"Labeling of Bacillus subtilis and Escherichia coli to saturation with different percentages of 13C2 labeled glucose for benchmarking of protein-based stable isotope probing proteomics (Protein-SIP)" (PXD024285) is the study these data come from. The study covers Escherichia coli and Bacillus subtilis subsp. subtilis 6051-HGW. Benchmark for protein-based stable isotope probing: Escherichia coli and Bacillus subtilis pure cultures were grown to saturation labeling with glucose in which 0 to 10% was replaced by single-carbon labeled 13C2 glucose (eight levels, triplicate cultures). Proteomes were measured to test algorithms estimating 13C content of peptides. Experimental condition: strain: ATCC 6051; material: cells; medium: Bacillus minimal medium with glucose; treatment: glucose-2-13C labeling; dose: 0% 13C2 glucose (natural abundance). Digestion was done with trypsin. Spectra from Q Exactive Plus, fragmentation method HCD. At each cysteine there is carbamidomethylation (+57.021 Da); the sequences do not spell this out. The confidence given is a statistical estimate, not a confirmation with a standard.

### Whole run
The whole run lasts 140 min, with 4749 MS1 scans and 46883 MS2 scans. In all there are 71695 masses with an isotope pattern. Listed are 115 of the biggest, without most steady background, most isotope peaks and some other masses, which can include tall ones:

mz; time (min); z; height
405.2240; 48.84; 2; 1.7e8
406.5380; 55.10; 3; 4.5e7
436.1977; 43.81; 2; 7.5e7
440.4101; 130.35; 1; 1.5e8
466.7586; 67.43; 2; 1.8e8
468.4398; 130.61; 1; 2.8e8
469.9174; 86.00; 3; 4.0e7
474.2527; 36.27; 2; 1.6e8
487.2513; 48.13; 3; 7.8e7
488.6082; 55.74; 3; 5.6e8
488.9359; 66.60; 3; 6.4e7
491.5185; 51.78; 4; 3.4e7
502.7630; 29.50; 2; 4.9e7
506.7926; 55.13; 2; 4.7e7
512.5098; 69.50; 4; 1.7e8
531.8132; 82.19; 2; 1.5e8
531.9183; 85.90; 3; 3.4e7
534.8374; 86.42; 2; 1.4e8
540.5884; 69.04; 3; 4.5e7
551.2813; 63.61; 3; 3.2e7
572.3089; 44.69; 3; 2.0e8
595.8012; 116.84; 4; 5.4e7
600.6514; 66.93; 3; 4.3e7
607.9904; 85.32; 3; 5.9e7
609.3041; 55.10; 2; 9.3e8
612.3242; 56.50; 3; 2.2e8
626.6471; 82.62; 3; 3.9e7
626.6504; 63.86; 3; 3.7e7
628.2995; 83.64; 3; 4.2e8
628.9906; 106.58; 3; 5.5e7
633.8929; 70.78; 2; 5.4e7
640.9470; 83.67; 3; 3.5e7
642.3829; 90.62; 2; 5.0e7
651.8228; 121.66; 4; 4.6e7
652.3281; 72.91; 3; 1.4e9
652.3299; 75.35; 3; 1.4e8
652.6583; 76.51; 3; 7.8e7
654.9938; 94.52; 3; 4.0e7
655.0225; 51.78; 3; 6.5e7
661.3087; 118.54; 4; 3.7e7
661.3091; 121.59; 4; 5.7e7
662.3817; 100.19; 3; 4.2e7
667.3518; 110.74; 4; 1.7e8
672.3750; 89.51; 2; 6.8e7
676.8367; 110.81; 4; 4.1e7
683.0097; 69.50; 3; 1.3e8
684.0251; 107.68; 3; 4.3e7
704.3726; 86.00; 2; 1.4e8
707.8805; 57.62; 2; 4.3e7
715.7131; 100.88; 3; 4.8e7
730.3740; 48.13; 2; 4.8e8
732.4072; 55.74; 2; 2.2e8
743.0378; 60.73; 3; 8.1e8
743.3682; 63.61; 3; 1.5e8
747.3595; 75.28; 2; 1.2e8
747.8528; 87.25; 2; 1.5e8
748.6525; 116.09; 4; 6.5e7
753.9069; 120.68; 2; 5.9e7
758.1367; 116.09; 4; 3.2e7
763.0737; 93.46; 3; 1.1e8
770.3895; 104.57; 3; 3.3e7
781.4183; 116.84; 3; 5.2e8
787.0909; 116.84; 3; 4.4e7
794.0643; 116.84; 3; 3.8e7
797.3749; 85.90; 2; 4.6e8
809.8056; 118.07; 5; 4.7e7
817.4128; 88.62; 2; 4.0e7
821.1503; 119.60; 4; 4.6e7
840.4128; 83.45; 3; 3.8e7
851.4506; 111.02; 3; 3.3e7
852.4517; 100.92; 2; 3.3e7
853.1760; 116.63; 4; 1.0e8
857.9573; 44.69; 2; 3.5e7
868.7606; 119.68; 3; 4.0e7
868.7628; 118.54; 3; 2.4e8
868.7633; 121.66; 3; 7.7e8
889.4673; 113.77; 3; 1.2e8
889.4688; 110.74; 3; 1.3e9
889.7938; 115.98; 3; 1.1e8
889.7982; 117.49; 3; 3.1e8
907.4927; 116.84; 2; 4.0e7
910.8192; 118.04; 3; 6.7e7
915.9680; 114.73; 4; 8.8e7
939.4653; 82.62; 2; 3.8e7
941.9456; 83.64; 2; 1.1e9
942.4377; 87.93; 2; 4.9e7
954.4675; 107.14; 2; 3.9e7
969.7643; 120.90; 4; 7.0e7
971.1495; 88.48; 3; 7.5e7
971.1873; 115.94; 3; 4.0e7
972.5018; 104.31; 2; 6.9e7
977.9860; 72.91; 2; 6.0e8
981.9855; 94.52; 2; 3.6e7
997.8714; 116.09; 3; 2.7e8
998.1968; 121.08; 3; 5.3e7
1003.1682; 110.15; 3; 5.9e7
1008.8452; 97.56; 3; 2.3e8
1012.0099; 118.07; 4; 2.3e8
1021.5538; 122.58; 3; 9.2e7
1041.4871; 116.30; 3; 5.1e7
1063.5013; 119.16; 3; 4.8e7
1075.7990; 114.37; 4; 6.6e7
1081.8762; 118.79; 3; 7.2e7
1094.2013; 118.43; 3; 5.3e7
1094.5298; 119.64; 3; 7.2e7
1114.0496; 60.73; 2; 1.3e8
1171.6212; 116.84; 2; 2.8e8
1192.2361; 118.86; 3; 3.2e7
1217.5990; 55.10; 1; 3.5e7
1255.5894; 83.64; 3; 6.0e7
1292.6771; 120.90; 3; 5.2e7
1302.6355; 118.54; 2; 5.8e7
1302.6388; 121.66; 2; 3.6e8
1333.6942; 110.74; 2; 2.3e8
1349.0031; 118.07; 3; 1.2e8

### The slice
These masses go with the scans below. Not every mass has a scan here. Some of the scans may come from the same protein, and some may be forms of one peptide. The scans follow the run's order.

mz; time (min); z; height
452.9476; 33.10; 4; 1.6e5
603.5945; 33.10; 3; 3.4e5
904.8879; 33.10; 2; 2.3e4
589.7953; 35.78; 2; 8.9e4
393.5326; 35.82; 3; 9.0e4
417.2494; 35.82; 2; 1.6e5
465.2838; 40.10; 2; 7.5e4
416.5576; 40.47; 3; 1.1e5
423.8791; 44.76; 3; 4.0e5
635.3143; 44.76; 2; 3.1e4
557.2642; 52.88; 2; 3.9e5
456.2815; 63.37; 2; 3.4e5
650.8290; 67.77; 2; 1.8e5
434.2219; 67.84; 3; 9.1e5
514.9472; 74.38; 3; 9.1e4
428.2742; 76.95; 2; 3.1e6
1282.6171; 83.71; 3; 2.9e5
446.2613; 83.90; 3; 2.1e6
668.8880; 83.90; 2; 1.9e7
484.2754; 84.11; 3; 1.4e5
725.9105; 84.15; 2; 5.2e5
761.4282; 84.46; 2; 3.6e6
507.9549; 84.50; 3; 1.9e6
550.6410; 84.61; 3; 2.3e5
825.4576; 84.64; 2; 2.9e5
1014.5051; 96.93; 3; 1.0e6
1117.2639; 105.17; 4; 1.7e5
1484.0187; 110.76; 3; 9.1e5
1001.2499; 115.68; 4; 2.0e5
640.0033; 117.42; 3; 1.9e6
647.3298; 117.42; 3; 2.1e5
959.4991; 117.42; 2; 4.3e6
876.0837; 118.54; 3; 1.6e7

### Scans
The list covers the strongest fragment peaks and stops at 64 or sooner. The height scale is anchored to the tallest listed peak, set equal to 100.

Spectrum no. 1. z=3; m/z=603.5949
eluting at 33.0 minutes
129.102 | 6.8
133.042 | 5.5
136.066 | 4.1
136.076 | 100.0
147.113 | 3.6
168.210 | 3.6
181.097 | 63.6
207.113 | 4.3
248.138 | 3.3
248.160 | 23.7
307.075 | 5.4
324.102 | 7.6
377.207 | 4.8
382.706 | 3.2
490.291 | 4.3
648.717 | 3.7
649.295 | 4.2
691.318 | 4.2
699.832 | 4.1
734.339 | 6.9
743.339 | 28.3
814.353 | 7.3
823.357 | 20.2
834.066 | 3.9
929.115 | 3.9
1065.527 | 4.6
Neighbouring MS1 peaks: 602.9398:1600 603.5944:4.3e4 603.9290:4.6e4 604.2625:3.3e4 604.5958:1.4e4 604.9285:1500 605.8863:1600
Candidate peptides:
#1 YCSTCNSHTAHLETK, probability 0.99
Protein: Large ribosomal subunit protein bL33B (rpmGB, Q06798)
Peaks accounted for: y1 at 147.113, y2 at 248.160, y3 at 377.207, y4 at 490.291, y11++ at 649.295, y12++ at 699.832, y13++ at 743.339, y14++ at 823.357, b2 at 324.102, y1-H2O at 129.102, y12-NH3++ at 691.318, y13-H2O++ at 734.339, y14-H2O++ at 814.353, imm(C(cam)) at 133.042, imm(Y) at 136.076

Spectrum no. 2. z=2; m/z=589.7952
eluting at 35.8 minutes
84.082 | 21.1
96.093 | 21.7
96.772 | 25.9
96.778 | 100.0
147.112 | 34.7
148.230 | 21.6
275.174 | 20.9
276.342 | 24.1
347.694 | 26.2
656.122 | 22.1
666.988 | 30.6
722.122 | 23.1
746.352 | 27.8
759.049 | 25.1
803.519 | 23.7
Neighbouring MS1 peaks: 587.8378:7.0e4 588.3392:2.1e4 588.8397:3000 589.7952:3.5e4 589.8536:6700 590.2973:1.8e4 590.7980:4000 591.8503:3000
Candidate peptides:
#1 SRLEMEASQK, probability 0.90
Protein: Protein GrpE (grpE, P15874)
Peaks accounted for: y1 at 147.112, y2 at 275.174, b6 at 746.352, imm(K-NH3) at 84.082

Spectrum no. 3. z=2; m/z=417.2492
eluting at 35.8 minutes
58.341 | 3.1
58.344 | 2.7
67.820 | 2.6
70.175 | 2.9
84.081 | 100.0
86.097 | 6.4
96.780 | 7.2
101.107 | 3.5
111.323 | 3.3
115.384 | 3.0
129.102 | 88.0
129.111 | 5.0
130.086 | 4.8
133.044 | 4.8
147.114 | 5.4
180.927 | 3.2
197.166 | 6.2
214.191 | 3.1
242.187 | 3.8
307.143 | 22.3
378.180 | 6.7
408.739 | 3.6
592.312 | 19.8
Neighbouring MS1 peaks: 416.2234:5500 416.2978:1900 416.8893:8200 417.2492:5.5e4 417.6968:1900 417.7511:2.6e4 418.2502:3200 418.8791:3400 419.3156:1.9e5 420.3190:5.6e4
Candidate peptides:
#1 KITLACK, probability 0.99
Protein: Large ribosomal subunit protein bL33B (rpmGB, Q06798)
Peaks accounted for: y1 at 147.114, y2 at 307.143, y3 at 378.180, y5 at 592.312, b2 at 242.187, y1-H2O at 129.102, y1-NH3 at 130.086, a1 at 101.107, a2 at 214.191, prec-NH3++ at 408.739, imm(K-NH3) at 84.081, imm(L/I) at 86.097, imm(C(cam)) at 133.044

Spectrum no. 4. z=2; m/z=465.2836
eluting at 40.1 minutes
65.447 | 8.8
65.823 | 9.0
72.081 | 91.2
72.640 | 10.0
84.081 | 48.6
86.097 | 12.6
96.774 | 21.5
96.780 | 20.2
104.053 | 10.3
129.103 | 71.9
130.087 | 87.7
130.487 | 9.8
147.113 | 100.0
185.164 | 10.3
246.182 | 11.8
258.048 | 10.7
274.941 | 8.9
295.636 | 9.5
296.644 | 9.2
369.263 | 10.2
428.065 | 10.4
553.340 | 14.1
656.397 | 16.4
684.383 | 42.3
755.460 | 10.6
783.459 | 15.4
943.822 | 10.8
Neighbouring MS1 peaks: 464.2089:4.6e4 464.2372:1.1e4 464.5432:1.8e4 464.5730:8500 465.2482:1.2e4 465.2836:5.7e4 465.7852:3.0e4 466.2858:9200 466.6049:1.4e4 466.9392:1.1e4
Candidate peptides:
#1 VIRPSMVK, probability 0.95
Protein: Protein GrpE (grpE, P15874)
Peaks accounted for: y1 at 147.113, y2 at 246.182, b3 at 369.263, b5 at 553.340, b6 at 684.383, b7 at 783.459, y1-H2O at 129.103, y1-NH3 at 130.087, a2 at 185.164, a6 at 656.397, a7 at 755.460, imm(V) at 72.081, imm(K-NH3) at 84.081, imm(L/I) at 86.097, imm(M) at 104.053

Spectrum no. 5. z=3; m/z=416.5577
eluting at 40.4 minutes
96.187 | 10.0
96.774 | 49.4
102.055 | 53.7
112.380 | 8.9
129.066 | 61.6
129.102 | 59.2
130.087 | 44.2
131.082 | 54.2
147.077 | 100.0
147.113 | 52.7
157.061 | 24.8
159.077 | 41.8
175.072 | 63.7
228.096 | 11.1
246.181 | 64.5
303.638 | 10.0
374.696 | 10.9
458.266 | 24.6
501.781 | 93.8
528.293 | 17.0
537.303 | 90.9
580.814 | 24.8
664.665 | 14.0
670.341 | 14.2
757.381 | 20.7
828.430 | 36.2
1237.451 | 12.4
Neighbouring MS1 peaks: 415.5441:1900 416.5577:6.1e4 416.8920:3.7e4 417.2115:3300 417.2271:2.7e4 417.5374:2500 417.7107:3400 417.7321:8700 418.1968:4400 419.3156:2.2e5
Candidate peptides:
#1 SSASAAERLEVK, probability 0.99
Protein: Large ribosomal subunit protein bL33B (rpmGB, Q06798)
Peaks accounted for: y1 at 147.113, y2 at 246.181, y8++ at 458.266, y9++ at 501.781, y10++ at 537.303, y11++ at 580.814, b2 at 175.072, y1-H2O at 129.102, y1-NH3 at 130.087, y10-H2O++ at 528.293, b2-H2O at 157.061, b3-H2O at 228.096, a2 at 147.077, SA-CO internal at 131.082, SA internal at 159.077, imm(E) at 102.055

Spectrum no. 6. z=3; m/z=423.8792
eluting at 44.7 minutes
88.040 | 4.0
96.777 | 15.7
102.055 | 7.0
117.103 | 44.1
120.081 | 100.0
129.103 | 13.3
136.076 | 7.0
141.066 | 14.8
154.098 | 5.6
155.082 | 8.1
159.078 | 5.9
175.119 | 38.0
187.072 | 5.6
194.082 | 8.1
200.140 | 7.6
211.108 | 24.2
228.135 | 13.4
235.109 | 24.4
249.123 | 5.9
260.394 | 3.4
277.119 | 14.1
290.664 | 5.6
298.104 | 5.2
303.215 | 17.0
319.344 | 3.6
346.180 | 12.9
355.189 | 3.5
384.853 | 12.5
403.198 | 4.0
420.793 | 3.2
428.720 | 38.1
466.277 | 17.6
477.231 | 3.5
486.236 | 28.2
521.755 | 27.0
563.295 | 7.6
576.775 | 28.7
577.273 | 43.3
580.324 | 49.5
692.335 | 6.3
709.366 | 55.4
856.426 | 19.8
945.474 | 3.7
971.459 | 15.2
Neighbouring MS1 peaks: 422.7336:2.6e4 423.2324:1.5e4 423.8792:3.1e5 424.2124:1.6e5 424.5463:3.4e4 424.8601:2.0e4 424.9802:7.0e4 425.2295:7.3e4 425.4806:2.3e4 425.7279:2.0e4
Candidate peptides:
#1 VQADFENYKR, probability 0.99
Protein: Protein GrpE (grpE, P15874)
Peaks accounted for: y1 at 175.119, y2 at 303.215, y3 at 466.277, y4 at 580.324, y4++ at 290.664, y5 at 709.366, y5++ at 355.189, y6 at 856.426, y6++ at 428.720, y7 at 971.459, y7++ at 486.236, y8++ at 521.755, b2 at 228.135, y4-NH3 at 563.295, y5-NH3 at 692.335, y5-H2O++ at 346.180, y7-H2O++ at 477.231, y9-H2O++ at 576.775, y9-NH3++ at 577.273, b2-NH3 at 211.108, a2 at 200.140, AD-CO internal at 159.078, AD internal at 187.072, FE-CO internal at 249.123, FE internal at 277.119, imm(D) at 88.040, imm(E) at 102.055, imm(F) at 120.081, imm(Y) at 136.076

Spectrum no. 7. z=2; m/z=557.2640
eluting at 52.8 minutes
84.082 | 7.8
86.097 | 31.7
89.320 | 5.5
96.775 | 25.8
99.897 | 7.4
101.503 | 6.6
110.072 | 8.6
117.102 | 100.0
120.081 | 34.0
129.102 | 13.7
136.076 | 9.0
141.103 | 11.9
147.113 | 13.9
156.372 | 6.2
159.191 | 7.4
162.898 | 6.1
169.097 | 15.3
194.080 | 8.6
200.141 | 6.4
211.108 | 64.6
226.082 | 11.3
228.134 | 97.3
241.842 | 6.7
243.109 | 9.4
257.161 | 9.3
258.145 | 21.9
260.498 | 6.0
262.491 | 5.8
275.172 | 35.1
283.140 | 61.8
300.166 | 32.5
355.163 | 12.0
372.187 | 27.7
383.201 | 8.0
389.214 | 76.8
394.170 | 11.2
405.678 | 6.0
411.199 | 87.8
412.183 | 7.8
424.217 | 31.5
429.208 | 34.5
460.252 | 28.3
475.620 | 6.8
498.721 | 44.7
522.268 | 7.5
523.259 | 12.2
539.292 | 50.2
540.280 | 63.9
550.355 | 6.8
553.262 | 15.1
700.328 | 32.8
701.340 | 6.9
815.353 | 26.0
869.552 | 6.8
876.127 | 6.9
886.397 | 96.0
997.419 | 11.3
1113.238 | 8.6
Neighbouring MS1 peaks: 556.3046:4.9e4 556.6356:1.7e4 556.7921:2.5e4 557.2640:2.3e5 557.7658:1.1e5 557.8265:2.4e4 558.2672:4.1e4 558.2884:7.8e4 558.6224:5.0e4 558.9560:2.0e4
Compared with scan 6, the neutral mass is about 156.10 Da lighter. Shared peaks include scan 6's b2. Moved by the same mass: that scan's y2 to 147.113 (y1 here), y4 to 424.217 (y3 here), y5 to 553.262 (y4 here), y6 to 700.328 (y5 here), y7 to 815.353 (y6 here).
Candidate peptides:
#1 VQADFENYK, probability 0.99
Protein: Protein GrpE (grpE, P15874)
Peaks accounted for: y1 at 147.113, y3 at 424.217, y4 at 553.262, y5 at 700.328, y6 at 815.353, y7 at 886.397, b2 at 228.134, y1-H2O at 129.102, y8-NH3 at 997.419, y8-H2O++ at 498.721, b2-NH3 at 211.108, a2 at 200.141, imm(K-NH3) at 84.082, imm(F) at 120.081, imm(Y) at 136.076

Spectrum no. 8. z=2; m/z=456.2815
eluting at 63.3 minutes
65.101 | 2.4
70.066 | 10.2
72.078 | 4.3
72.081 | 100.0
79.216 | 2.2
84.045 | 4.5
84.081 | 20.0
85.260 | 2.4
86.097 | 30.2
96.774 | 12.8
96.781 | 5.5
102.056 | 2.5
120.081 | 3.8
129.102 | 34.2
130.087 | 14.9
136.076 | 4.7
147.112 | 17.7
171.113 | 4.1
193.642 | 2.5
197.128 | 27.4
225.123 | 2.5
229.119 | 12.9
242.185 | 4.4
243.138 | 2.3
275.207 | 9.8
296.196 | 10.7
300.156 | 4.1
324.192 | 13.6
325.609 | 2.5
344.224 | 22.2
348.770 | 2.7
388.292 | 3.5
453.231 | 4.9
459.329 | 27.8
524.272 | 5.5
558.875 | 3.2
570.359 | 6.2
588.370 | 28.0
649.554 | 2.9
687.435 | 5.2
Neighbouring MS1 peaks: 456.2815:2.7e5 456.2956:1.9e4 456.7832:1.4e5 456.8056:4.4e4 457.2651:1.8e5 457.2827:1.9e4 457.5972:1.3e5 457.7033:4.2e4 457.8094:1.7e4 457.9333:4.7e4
Candidate peptides:
#1 [Gln->pyro-Glu]-QLVEALKK, probability 0.99
Protein: Protein GrpE (grpE, P15874)
Peaks accounted for: y1 at 147.112, y2 at 275.207, y3 at 388.292, y4 at 459.329, y5 at 588.370, y6 at 687.435, y6++ at 344.224, b2 at 225.123, b3 at 324.192, b4 at 453.231, b5 at 524.272, y1-H2O at 129.102, y1-NH3 at 130.087, y5-H2O at 570.359, a1 at 84.045, a2 at 197.128, a3 at 296.196, VE internal at 229.119, LK internal at 242.185, VEA internal at 300.156, imm(V) at 72.081, imm(K-NH3) at 84.081, imm(L/I) at 86.097, imm(E) at 102.056

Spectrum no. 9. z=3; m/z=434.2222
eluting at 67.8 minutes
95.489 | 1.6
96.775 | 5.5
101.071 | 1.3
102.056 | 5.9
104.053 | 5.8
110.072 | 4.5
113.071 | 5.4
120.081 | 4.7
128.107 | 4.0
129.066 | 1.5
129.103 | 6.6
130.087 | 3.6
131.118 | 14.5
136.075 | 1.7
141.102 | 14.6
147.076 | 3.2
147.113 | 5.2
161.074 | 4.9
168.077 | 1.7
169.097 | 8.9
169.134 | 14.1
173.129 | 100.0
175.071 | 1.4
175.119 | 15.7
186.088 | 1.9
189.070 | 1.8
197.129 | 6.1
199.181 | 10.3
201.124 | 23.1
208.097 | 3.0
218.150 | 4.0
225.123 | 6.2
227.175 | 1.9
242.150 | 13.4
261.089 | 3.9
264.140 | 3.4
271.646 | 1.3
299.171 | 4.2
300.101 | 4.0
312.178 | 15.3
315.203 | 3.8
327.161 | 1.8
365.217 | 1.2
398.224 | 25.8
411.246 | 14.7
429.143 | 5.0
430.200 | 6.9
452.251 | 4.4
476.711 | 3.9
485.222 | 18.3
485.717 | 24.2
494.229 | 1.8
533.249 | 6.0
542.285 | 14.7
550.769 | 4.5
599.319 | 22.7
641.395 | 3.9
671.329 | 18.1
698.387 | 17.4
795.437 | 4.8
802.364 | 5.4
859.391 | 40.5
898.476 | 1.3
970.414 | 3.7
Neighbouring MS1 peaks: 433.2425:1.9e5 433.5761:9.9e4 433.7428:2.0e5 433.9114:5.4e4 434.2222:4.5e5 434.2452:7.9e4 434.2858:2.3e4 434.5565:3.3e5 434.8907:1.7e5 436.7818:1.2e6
Candidate peptides:
#1 SLLQGMEMVHR, probability 0.99
Protein: Protein GrpE (grpE, P15874)
Peaks accounted for: y1 at 175.119, y2 at 312.178, y3 at 411.246, y4 at 542.285, y4++ at 271.646, y5 at 671.329, y6 at 802.364, y7 at 859.391, y7++ at 430.200, y8++ at 494.229, y9++ at 550.769, b2 at 201.124, y5-H2O++ at 327.161, y8-NH3 at 970.414, y8-H2O++ at 485.222, y8-NH3++ at 485.717, a2 at 173.129, GM-CO internal at 161.074, QG internal at 186.088, GM internal at 189.070, LL-CO internal at 199.181, LL internal at 227.175, LQ internal at 242.150, ME internal at 261.089, LQG internal at 299.171, imm(Q) at 101.071, imm(E) at 102.056, imm(M) at 104.053, imm(H) at 110.072
Probably co-isolated: APVFSFAK (2+, m/z 433.74): y1 at 147.113, b2 at 169.097, y2 at 218.150, y3 at 365.217, y4 at 452.251, y5 at 599.319, y6 at 698.387, y7 at 795.437

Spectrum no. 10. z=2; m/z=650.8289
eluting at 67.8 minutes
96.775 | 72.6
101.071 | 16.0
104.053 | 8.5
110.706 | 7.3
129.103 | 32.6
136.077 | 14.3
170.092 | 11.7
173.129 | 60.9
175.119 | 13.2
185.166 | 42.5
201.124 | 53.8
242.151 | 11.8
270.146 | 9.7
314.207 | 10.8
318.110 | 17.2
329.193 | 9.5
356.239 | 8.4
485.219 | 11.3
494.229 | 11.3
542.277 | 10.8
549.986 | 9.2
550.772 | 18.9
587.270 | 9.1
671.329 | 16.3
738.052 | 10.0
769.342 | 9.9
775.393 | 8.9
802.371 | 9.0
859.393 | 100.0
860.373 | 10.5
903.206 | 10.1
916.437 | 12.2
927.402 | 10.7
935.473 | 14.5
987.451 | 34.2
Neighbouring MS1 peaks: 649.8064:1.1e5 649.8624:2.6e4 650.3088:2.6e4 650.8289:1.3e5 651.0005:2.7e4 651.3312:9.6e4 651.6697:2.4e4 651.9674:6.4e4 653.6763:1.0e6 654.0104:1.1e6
Same neutral mass as scan 9, at another charge and at about the same time. The peaks in common include scan 9's b2, y1, y5, y6, y7, y8++ and y9++.
Candidate peptides:
#1 SLLQGMEMVHR, probability 0.99
Protein: Protein GrpE (grpE, P15874)
Peaks accounted for: y1 at 175.119, y5 at 671.329, y6 at 802.371, y7 at 859.393, y8 at 987.451, y8++ at 494.229, y9++ at 550.772, b2 at 201.124, b3 at 314.207, y8-H2O++ at 485.219, a2 at 173.129, LQ internal at 242.151, GME internal at 318.110, imm(Q) at 101.071, imm(M) at 104.053

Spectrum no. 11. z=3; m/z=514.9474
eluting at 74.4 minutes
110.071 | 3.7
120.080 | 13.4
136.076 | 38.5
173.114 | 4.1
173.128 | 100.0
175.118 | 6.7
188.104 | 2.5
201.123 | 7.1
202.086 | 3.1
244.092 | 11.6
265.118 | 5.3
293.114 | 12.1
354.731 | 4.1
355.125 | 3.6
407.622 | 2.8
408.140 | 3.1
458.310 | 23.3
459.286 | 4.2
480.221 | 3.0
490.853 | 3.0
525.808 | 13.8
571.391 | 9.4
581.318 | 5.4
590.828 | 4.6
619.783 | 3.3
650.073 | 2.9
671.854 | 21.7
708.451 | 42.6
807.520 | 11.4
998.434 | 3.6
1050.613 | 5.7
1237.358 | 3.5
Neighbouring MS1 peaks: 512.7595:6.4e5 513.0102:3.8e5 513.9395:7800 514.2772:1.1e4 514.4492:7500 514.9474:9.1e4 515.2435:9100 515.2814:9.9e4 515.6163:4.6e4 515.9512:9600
Candidate peptides:
#1 SLYEDQVHIGIIR, probability 0.99
Protein: Uncharacterized HTH-type transcriptional regulator YkuM (ykuM, O34827)
Peaks accounted for: y1 at 175.118, y4 at 458.310, y5 at 571.391, y6 at 708.451, y6++ at 354.731, y7 at 807.520, y9 at 1050.613, y9++ at 525.808, y11++ at 671.854, b2 at 201.123, y10-H2O++ at 581.318, a2 at 173.128, DQ internal at 244.092, YE-CO internal at 265.118, YE internal at 293.114, YED internal at 408.140, DQVH internal at 480.221, imm(H) at 110.071, imm(Y) at 136.076

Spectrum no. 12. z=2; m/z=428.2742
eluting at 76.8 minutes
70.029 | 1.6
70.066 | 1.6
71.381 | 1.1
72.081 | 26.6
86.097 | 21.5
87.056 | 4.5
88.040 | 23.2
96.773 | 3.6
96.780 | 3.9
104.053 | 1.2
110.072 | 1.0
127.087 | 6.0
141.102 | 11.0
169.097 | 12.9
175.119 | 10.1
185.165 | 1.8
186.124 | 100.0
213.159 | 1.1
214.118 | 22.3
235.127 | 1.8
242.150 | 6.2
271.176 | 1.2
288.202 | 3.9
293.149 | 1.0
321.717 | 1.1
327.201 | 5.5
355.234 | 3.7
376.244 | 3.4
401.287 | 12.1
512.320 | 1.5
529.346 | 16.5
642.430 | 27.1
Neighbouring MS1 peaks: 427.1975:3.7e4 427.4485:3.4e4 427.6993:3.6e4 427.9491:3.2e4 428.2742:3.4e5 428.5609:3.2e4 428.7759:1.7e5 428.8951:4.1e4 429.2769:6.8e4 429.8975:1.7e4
Candidate peptides:
#1 NVLQLLR, probability 0.98
Protein: Flagellin (hag, P02968) (or a close relative)
Peaks accounted for: y1 at 175.119, y2 at 288.202, y3 at 401.287, y4 at 529.346, y5 at 642.430, y5++ at 321.717, b2 at 214.118, b3 at 327.201, y2-NH3 at 271.176, y4-NH3 at 512.320, a1 at 87.056, a2 at 186.124, VL-CO internal at 185.165, VL internal at 213.159, LQ internal at 242.150, LQL internal at 355.234, imm(V) at 72.081, imm(L/I) at 86.097

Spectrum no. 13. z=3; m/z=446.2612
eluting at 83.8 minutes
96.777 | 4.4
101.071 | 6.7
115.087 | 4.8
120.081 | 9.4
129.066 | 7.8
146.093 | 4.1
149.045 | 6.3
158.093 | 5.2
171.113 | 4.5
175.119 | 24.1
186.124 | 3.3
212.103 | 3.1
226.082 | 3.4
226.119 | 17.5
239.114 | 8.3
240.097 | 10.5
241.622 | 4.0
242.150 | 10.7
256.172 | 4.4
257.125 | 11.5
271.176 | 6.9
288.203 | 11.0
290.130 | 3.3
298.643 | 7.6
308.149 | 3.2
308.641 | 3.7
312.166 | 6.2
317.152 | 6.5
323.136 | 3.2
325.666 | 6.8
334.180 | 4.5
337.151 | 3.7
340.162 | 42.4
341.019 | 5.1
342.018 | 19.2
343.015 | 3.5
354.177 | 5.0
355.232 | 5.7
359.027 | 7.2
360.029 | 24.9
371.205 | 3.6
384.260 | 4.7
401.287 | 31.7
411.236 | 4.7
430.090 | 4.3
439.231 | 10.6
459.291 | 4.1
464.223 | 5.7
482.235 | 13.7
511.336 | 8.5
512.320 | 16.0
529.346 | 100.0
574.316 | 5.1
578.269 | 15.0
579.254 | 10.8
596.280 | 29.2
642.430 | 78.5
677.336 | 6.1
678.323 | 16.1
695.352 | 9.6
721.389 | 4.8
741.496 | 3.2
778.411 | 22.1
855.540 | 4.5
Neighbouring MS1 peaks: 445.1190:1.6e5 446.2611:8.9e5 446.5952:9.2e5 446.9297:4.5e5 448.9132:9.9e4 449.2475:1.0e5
Against scan 12, this peptide measures about 481.23 Da heavier. The peaks in common include scan 12's y1, y2, y3, y4 and y5. Moved by the same mass: scan 12's b2 to 695.352 (b6 here).
Candidate peptides:
#1 QQPQNVLQLLR, probability 0.99
Protein: Flagellin (hag, P02968) (or a close relative)
Peaks accounted for: y1 at 175.119, y2 at 288.203, y3 at 401.287, y4 at 529.346, y5 at 642.430, y6 at 741.496, y7 at 855.540, b2 at 257.125, b3 at 354.177, b4 at 482.235, b5 at 596.280, b6 at 695.352, y1-NH3 at 158.093, y2-NH3 at 271.176, y3-NH3 at 384.260, y4-H2O at 511.336, y4-NH3 at 512.320, b2-H2O at 239.114, b2-NH3 at 240.097, b3-NH3 at 337.151, b4-H2O at 464.223, b5-H2O at 578.269, b5-NH3 at 579.254, b6-H2O at 677.336, b6-NH3 at 678.323, a1 at 101.071, QP internal at 226.119, LQ internal at 242.150, PQN internal at 340.162, LQL internal at 355.232, PQNV internal at 439.231

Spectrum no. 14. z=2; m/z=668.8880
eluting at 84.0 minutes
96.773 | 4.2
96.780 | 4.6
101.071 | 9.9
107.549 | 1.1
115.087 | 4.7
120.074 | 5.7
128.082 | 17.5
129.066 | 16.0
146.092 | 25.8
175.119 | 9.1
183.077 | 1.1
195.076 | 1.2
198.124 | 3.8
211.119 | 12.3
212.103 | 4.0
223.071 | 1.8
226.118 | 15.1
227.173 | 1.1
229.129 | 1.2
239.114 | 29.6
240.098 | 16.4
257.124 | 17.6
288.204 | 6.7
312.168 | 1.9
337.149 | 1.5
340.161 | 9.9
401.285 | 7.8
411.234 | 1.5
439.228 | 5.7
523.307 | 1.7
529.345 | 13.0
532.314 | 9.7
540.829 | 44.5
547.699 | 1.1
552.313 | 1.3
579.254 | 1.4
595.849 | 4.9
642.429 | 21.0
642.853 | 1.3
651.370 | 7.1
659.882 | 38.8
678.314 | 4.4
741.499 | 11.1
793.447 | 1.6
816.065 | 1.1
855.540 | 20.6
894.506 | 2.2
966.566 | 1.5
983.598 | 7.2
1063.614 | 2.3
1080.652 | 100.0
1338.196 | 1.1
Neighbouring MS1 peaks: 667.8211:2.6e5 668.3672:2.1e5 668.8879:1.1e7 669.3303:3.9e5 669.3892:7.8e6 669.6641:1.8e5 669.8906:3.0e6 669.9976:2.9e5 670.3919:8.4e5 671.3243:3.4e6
The same neutral mass as scan 13, in a different charge state and at about the same time. The peaks in common include scan 13's b2, y1, y2, y3, y4, y5, y6 and y7.
Candidate peptides:
#1 QQPQNVLQLLR, probability 0.99
Protein: Flagellin (hag, P02968) (or a close relative)
Peaks accounted for: y1 at 175.119, y2 at 288.204, y3 at 401.285, y4 at 529.345, y5 at 642.429, y6 at 741.499, y7 at 855.540, y8 at 983.598, y9 at 1080.652, y9++ at 540.829, b2 at 257.124, y8-NH3 at 966.566, y9-NH3++ at 532.314, b2-H2O at 239.114, b2-NH3 at 240.098, b3-NH3 at 337.149, b5-NH3 at 579.254, b6-NH3 at 678.314, a1 at 101.071, a2 at 229.129, prec-H2O++ at 659.882, QP-CO internal at 198.124, QP internal at 226.118, LL internal at 227.173, PQN internal at 340.161, PQNV internal at 439.228, PQNVL internal at 552.313

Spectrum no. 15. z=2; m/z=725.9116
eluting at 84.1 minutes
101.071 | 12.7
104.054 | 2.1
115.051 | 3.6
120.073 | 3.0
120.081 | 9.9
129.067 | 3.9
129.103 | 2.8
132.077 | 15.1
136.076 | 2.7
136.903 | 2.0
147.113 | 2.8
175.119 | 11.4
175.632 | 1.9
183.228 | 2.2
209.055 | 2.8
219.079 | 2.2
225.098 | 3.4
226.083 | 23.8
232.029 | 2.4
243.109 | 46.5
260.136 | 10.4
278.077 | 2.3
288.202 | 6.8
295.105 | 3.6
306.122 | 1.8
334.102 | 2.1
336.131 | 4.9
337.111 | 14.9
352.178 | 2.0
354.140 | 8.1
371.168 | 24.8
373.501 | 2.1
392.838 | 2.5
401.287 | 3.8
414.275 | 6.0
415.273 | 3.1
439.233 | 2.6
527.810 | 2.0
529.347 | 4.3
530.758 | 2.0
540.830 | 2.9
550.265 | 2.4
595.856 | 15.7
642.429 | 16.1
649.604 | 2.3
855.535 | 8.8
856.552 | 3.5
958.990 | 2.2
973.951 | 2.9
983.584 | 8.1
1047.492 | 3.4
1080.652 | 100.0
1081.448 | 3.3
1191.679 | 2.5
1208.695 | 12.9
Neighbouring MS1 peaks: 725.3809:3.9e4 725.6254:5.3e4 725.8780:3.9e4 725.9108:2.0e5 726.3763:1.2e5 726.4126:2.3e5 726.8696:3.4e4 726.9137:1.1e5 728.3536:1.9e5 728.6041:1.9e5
Compared with scan 13, this peptide measures about 114.05 Da heavier. Shared peaks include that scan's y1, y2, y3, y4, y5 and y7. Shifted by that mass: scan 13's b2 to 371.168 (b3 here).
Candidate peptides:
#1 NQQPQNVLQLLR, probability 0.99
Protein: Flagellin (hag, P02968) (or a close relative)
Peaks accounted for: y1 at 175.119, y2 at 288.202, y3 at 401.287, y4 at 529.347, y5 at 642.429, y7 at 855.535, y9 at 1080.652, y9++ at 540.830, y10 at 1208.695, b2 at 243.109, b3 at 371.168, y10-NH3 at 1191.679, b2-H2O at 225.098, b2-NH3 at 226.083, b3-NH3 at 354.140, PQNV internal at 439.233, imm(Q) at 101.071

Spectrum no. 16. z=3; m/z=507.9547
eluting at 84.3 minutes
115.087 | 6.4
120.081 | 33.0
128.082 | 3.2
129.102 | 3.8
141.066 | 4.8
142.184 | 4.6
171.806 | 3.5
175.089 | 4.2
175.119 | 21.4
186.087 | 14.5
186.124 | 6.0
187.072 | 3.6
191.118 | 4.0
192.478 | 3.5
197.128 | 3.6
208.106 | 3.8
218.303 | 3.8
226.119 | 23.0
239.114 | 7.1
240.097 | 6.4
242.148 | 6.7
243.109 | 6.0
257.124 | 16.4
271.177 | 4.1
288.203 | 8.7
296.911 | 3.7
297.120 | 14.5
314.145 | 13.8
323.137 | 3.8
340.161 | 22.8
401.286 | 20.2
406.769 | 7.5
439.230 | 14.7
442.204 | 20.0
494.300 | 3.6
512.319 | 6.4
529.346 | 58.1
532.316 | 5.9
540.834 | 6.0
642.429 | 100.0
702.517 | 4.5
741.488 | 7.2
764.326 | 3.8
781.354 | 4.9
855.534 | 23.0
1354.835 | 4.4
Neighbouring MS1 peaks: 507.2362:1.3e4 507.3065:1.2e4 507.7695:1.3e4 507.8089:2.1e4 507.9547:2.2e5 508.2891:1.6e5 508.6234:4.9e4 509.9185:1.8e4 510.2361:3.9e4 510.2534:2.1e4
Compared with scan 15, this peptide measures about 71.03 Da heavier. Recurring here: that scan's y1, y2, y3, y4, y5, y7 and y9++. Shifted by that mass: that scan's b2 to 314.145 (b3 here), b3 to 442.204 (b4 here).
Candidate peptides:
#1 ANQQPQNVLQLLR, probability 0.99
Protein: Flagellin (hag, P02968) (or a close relative)
Peaks accounted for: y1 at 175.119, y2 at 288.203, y3 at 401.286, y4 at 529.346, y5 at 642.429, y7 at 855.534, y9++ at 540.834, b2 at 186.087, b3 at 314.145, b4 at 442.204, b7 at 781.354, y2-NH3 at 271.177, y4-NH3 at 512.319, y9-NH3++ at 532.316, b3-NH3 at 297.120, b7-NH3 at 764.326, QP internal at 226.119, LQ internal at 242.148, NQ internal at 243.109, QQ internal at 257.124, PQN internal at 340.161, PQNV internal at 439.230

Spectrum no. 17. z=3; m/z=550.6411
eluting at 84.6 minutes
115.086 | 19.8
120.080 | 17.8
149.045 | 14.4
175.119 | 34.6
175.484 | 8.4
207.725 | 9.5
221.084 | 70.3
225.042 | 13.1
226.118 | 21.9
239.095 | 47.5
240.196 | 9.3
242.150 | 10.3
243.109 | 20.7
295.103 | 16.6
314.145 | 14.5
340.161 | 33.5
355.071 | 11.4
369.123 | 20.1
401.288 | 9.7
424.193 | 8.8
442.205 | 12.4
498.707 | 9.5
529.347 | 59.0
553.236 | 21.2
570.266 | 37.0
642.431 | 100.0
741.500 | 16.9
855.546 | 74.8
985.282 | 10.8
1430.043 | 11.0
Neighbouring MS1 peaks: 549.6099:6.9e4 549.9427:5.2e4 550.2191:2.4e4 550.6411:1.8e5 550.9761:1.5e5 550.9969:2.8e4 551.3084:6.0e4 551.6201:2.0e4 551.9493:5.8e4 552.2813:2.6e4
Relative to scan 16, this peptide measures about 128.06 Da heavier. Shared peaks include that scan's y1, y3, y4, y5 and y7. Shifted by that mass: scan 16's b2 to 314.145 (b3 here), b3 to 442.205 (b4 here), b4 to 570.266 (b5 here).
Candidate peptides:
#1 QANQQPQNVLQLLR, probability 0.99
Protein: Flagellin (hag, P02968) (or a close relative)
Peaks accounted for: y1 at 175.119, y3 at 401.288, y4 at 529.347, y5 at 642.431, y6 at 741.500, y7 at 855.546, b3 at 314.145, b4 at 442.205, b5 at 570.266, b4-H2O at 424.193, b5-NH3 at 553.236, QP internal at 226.118, LQ internal at 242.150, NQ internal at 243.109, PQN internal at 340.161

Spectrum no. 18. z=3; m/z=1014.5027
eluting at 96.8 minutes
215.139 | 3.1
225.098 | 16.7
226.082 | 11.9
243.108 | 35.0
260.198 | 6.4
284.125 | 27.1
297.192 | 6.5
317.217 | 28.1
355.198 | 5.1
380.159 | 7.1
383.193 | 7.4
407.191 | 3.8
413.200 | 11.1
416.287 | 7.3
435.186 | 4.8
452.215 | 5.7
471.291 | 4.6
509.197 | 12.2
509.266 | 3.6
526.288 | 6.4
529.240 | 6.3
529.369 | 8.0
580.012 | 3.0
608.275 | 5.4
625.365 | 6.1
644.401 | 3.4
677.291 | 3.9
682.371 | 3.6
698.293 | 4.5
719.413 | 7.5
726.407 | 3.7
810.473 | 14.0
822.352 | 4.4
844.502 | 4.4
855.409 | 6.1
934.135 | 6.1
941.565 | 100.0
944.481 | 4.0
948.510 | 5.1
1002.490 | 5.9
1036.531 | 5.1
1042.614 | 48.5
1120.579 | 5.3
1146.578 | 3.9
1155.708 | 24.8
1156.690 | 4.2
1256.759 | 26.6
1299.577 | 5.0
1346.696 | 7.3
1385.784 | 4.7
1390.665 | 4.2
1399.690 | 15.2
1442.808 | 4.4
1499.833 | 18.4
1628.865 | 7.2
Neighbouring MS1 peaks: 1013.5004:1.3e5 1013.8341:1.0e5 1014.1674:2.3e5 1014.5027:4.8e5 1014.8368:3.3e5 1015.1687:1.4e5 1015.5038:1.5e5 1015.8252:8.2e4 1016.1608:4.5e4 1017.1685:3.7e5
Candidate peptides: none found

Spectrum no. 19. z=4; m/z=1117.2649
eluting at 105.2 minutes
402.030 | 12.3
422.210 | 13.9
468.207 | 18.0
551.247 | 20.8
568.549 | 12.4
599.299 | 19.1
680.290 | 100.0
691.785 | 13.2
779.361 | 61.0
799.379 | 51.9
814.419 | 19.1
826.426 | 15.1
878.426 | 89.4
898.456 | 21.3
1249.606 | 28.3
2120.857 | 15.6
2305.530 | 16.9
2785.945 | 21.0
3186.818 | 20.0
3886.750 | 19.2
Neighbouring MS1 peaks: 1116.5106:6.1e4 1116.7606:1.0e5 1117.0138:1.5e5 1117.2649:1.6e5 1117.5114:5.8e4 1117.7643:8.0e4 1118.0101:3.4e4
Candidate peptides:
#1 EGVEAIEAVGQEFDPNLHQAVMQAEDENYGSNIVVEEM[Oxidation]QK with an M+3 precursor, probability 0.55
Protein: Protein GrpE (grpE, P15874), if the peptide is right
Peaks accounted for: y3 at 422.210, y4 at 551.247, y5 at 680.290, y6 at 779.361, y7 at 878.426, y11 at 1249.606, b6 at 599.299, b8 at 799.379, b9 at 898.456, b5-H2O at 468.207

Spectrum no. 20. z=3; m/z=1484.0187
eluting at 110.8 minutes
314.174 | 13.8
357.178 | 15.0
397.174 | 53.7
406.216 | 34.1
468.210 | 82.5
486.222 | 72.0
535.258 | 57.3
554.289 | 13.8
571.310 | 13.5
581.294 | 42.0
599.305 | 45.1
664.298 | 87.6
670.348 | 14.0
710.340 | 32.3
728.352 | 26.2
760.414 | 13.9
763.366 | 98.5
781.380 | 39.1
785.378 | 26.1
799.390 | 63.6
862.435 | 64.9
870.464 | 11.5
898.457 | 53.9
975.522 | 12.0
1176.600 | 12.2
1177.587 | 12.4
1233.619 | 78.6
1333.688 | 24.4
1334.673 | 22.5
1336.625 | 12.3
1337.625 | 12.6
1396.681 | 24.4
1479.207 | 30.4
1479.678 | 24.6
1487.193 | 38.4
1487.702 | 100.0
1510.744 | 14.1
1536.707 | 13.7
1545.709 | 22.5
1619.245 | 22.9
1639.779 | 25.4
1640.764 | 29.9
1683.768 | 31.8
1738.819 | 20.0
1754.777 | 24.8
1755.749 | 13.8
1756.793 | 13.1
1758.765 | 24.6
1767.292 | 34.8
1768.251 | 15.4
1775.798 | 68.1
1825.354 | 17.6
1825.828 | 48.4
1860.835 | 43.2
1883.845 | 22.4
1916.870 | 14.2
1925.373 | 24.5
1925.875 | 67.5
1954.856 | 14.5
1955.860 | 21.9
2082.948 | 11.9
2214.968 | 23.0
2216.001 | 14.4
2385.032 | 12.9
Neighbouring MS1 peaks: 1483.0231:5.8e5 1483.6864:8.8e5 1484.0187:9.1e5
Candidate peptides:
#1 EGVEAIEAVGQEFDPN[Deamidated]LHQAVMQAEDENYGSNIVVEEMQK with an M+2 precursor, probability 0.45
#2 EGVEAIEAVGQ[Deamidated]EFDPNLHQAVMQAEDENYGSNIVVEEMQK with an M+2 precursor, probability 0.20
#3 EGVEAIEAVGQEFDPNLHQ[Deamidated]AVMQAEDENYGSNIVVEEMQK with an M+2 precursor, probability 0.15
#4 EGVEAIEAVGQEFDPNLHQAVMQ[Deamidated]AEDENYGSNIVVEEMQK with an M+2 precursor, probability 0.10
Protein: Protein GrpE (grpE, P15874)
Fragments explained for the leading candidate: y3 at 406.216, y4 at 535.258, y5 at 664.298, y6 at 763.366, y7 at 862.435, y8 at 975.522, y10 at 1176.600, y11 at 1233.619, y12 at 1396.681, y13 at 1510.744, y14 at 1639.779, y15 at 1754.777, y16 at 1883.845, y17 at 1954.856, y18 at 2082.948, y26++ at 1487.702, y31++ at 1775.798, y32++ at 1825.354, y33++ at 1860.835, y34++ at 1925.373, b5 at 486.222, b6 at 599.305, b7 at 728.352, b8 at 799.390, b9 at 898.457, y27-NH3++ at 1536.707, y31-NH3++ at 1767.292, y34-NH3++ at 1916.870, b4-H2O at 397.174, b5-H2O at 468.210, b6-H2O at 581.294, b7-H2O at 710.340, b8-H2O at 781.380, a6 at 571.310, a9 at 870.464, EAI internal at 314.174, GVEA internal at 357.178, y34++ M+1 at 1925.875, y17 M+1 at 1955.860

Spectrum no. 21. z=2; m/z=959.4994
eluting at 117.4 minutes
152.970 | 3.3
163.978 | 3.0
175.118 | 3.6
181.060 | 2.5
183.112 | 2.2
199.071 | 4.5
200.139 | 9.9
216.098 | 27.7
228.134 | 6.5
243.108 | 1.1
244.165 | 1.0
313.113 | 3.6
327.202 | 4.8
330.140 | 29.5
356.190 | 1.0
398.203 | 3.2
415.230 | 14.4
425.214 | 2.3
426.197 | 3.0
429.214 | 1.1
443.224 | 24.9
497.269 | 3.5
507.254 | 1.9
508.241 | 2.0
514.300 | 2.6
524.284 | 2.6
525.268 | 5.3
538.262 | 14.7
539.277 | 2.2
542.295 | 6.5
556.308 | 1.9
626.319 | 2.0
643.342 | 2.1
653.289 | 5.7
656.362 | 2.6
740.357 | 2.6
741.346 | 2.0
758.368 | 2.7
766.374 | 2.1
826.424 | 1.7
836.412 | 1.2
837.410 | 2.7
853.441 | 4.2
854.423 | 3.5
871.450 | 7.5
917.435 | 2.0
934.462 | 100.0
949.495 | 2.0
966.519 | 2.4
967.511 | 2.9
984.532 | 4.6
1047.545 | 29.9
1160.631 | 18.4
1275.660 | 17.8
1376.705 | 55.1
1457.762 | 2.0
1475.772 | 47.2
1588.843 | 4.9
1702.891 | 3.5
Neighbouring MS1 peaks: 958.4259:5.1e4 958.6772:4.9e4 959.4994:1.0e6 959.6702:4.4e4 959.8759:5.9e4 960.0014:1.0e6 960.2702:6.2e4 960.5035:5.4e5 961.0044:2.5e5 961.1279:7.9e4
Candidate peptides:
#1 SQNIVTDLLPALDSFER, probability 0.99
Protein: Protein GrpE (grpE, P15874)
Peaks accounted for: y1 at 175.118, y4 at 538.262, y5 at 653.289, y6 at 766.374, y7 at 837.410, y8 at 934.462, y9 at 1047.545, y10 at 1160.631, y11 at 1275.660, y12 at 1376.705, y13 at 1475.772, y14 at 1588.843, y15 at 1702.891, b2 at 216.098, b3 at 330.140, b4 at 443.224, b5 at 542.295, b6 at 643.342, b7 at 758.368, b8 at 871.450, b9 at 984.532, y8-NH3 at 917.435, y13-H2O at 1457.762, b2-NH3 at 199.071, b3-NH3 at 313.113, b4-H2O at 425.214, b4-NH3 at 426.197, b5-NH3 at 525.268, b6-NH3 at 626.319, b7-H2O at 740.357, b7-NH3 at 741.346, b8-H2O at 853.441, b8-NH3 at 854.423, b9-H2O at 966.519, b9-NH3 at 967.511, a4 at 415.230, a5 at 514.300, NI-CO internal at 200.139, NI internal at 228.134, QN internal at 243.108, NIV internal at 327.202, QNI internal at 356.190

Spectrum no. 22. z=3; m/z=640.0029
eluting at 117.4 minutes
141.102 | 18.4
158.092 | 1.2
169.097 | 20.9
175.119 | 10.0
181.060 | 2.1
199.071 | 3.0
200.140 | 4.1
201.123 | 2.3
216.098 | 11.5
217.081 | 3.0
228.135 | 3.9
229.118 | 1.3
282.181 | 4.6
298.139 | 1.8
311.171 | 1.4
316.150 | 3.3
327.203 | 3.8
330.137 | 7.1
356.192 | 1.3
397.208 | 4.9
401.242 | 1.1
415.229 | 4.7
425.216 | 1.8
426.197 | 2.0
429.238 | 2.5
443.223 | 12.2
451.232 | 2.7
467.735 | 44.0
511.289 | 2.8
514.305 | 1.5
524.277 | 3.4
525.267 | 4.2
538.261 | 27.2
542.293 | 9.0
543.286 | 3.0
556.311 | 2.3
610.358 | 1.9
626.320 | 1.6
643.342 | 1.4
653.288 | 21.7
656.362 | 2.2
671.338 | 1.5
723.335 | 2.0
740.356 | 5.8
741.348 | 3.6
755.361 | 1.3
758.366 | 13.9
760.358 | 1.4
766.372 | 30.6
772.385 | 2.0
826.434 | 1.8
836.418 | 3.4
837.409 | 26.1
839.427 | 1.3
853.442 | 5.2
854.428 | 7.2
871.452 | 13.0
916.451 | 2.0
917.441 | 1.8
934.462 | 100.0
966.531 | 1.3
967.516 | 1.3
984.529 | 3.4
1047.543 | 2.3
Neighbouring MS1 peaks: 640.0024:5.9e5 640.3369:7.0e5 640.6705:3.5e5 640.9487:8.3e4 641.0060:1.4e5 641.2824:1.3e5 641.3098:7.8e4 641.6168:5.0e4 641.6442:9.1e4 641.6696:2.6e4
Same neutral mass as scan 21, at another charge and at about the same time. The peaks in common include scan 21's b9, y1, y4, y5, y6, y7, y8 and y9.
Candidate peptides:
#1 SQNIVTDLLPALDSFER, probability 0.99
Protein: Protein GrpE (grpE, P15874)
Peaks accounted for: y1 at 175.119, y3 at 451.232, y4 at 538.261, y5 at 653.288, y6 at 766.372, y7 at 837.409, y8 at 934.462, y8++ at 467.735, y9 at 1047.543, y9++ at 524.277, b2 at 216.098, b3 at 330.137, b4 at 443.223, b5 at 542.293, b6 at 643.342, b7 at 758.366, b8 at 871.452, b9 at 984.529, y1-NH3 at 158.092, y8-H2O at 916.451, y8-NH3 at 917.441, b2-NH3 at 199.071, b4-H2O at 425.216, b4-NH3 at 426.197, b5-NH3 at 525.267, b6-NH3 at 626.320, b7-H2O at 740.356, b7-NH3 at 741.348, b8-H2O at 853.442, b8-NH3 at 854.428, b9-H2O at 966.531, b9-NH3 at 967.516, a4 at 415.229, PA-CO internal at 141.102, PA internal at 169.097, NI-CO internal at 200.140, VT internal at 201.123, TD internal at 217.081, NI internal at 228.135, DL internal at 229.118, LPA internal at 282.181, VTD-H2O internal at 298.139, VTD internal at 316.150, NIV internal at 327.203, QNI internal at 356.192, PALD internal at 397.208

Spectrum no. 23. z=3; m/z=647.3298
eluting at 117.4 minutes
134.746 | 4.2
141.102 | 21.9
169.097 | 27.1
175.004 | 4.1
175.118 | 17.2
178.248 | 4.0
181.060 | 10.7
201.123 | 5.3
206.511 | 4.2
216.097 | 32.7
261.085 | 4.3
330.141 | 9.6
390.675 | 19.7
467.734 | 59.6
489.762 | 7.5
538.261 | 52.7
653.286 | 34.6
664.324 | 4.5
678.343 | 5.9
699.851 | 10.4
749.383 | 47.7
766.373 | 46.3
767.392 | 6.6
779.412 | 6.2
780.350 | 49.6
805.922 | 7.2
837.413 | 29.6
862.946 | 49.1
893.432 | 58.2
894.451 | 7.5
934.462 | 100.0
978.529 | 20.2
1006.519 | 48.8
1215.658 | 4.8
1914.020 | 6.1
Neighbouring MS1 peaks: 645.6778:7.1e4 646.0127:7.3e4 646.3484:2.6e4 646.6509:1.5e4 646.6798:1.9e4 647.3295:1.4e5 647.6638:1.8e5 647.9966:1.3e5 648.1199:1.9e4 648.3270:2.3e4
Against scan 22, the neutral mass is about 21.98 Da heavier. The peaks in common include scan 22's b3, y1, y4, y5, y6, y7, y8 and y8++. Shifted by that mass: that scan's b7 to 780.350, b8 to 893.432, b9 to 1006.519.
Candidate peptides:
#1 SQNIVTDLLPALDSFER, carrying a sodium ion in place of a proton (+21.982 Da) at an undetermined site, probability 0.90
Protein: Protein GrpE (grpE, P15874)
Peaks accounted for: y1 at 175.118, y4 at 538.261, y5 at 653.286, y6 at 766.373, y7 at 837.413, y8 at 934.462, y8++ at 467.734, y12++ at 699.851, y13++ at 749.383, y14++ at 805.922, y15++ at 862.946, b2 at 216.097, b3 at 330.141, b7 at 780.350, b8 at 893.432, b9 at 1006.519, a9 at 978.529, PA-CO internal at 141.102, PA internal at 169.097, VT internal at 201.123

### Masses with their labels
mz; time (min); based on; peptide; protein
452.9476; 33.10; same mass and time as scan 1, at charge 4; YCSTCNSHTAHLETK; rpmGB
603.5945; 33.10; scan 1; YCSTCNSHTAHLETK; rpmGB
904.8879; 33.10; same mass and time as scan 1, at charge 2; YCSTCNSHTAHLETK; rpmGB
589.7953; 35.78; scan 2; SRLEMEASQK; grpE
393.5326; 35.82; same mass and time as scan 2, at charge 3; SRLEMEASQK; grpE
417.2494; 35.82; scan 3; KITLACK; rpmGB
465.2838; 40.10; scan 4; VIRPSMVK; grpE
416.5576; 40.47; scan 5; SSASAAERLEVK; rpmGB
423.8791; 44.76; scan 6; VQADFENYKR; grpE
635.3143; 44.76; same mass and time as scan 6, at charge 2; VQADFENYKR; grpE
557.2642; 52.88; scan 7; VQADFENYK; grpE
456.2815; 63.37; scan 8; [Gln->pyro-Glu]-QLVEALKK; grpE
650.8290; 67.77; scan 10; SLLQGMEMVHR; grpE
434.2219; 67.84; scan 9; SLLQGMEMVHR; grpE
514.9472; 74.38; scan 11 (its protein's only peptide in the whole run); SLYEDQVHIGIIR; ykuM (rests on one peptide)
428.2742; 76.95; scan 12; NVLQLLR; hag (or a close relative)
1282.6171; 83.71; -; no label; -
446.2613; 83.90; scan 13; QQPQNVLQLLR; hag (or a close relative)
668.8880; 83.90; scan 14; QQPQNVLQLLR; hag (or a close relative)
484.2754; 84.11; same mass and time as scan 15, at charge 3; NQQPQNVLQLLR; hag (or a close relative)
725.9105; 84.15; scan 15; NQQPQNVLQLLR; hag (or a close relative)
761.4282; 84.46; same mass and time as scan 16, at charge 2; ANQQPQNVLQLLR; hag (or a close relative)
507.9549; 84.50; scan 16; ANQQPQNVLQLLR; hag (or a close relative)
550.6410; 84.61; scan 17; QANQQPQNVLQLLR; hag (or a close relative)
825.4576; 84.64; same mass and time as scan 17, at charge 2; QANQQPQNVLQLLR; hag (or a close relative)
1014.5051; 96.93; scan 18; no label; -
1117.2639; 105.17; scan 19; EGVEAIEAVGQEFDPNLHQAVMQAEDENYGSNIVVEEM[Oxidation]QK with an M+3 precursor (uncertain); grpE, if the peptide is right
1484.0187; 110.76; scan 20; EGVEAIEAVGQEFDPN[Deamidated]LHQAVMQAEDENYGSNIVVEEMQK with an M+2 precursor (uncertain); grpE
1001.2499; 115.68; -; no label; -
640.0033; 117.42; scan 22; SQNIVTDLLPALDSFER; grpE
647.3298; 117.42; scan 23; SQNIVTDLLPALDSFER plus a sodium ion in place of a proton (+21.982 Da), site not determined; grpE
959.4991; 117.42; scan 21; SQNIVTDLLPALDSFER; grpE
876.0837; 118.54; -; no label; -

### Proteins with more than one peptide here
- Scans 1, 3 and 5: 3 peptides of Large ribosomal subunit protein bL33B (rpmGB, Q06798). These scans cover residues 4-10, 22-33 and 35-49 of its 49 residues.
- Scans 2, 4, 6, 7, 8, 9, 10, 20, 21, 22 and 23: 8 peptides of Protein GrpE (grpE, P15874). These scans cover residues 59-68, 70-79, 82-98, 111-169 and 177-184 of its 187 residues. Scan 19 may belong here too.
- Scans 12, 13, 14, 15, 16 and 17: 5 peptides of Flagellin (hag, P02968). These scans cover residues 291-304 of its 304 residues. Each could also come from a close relative.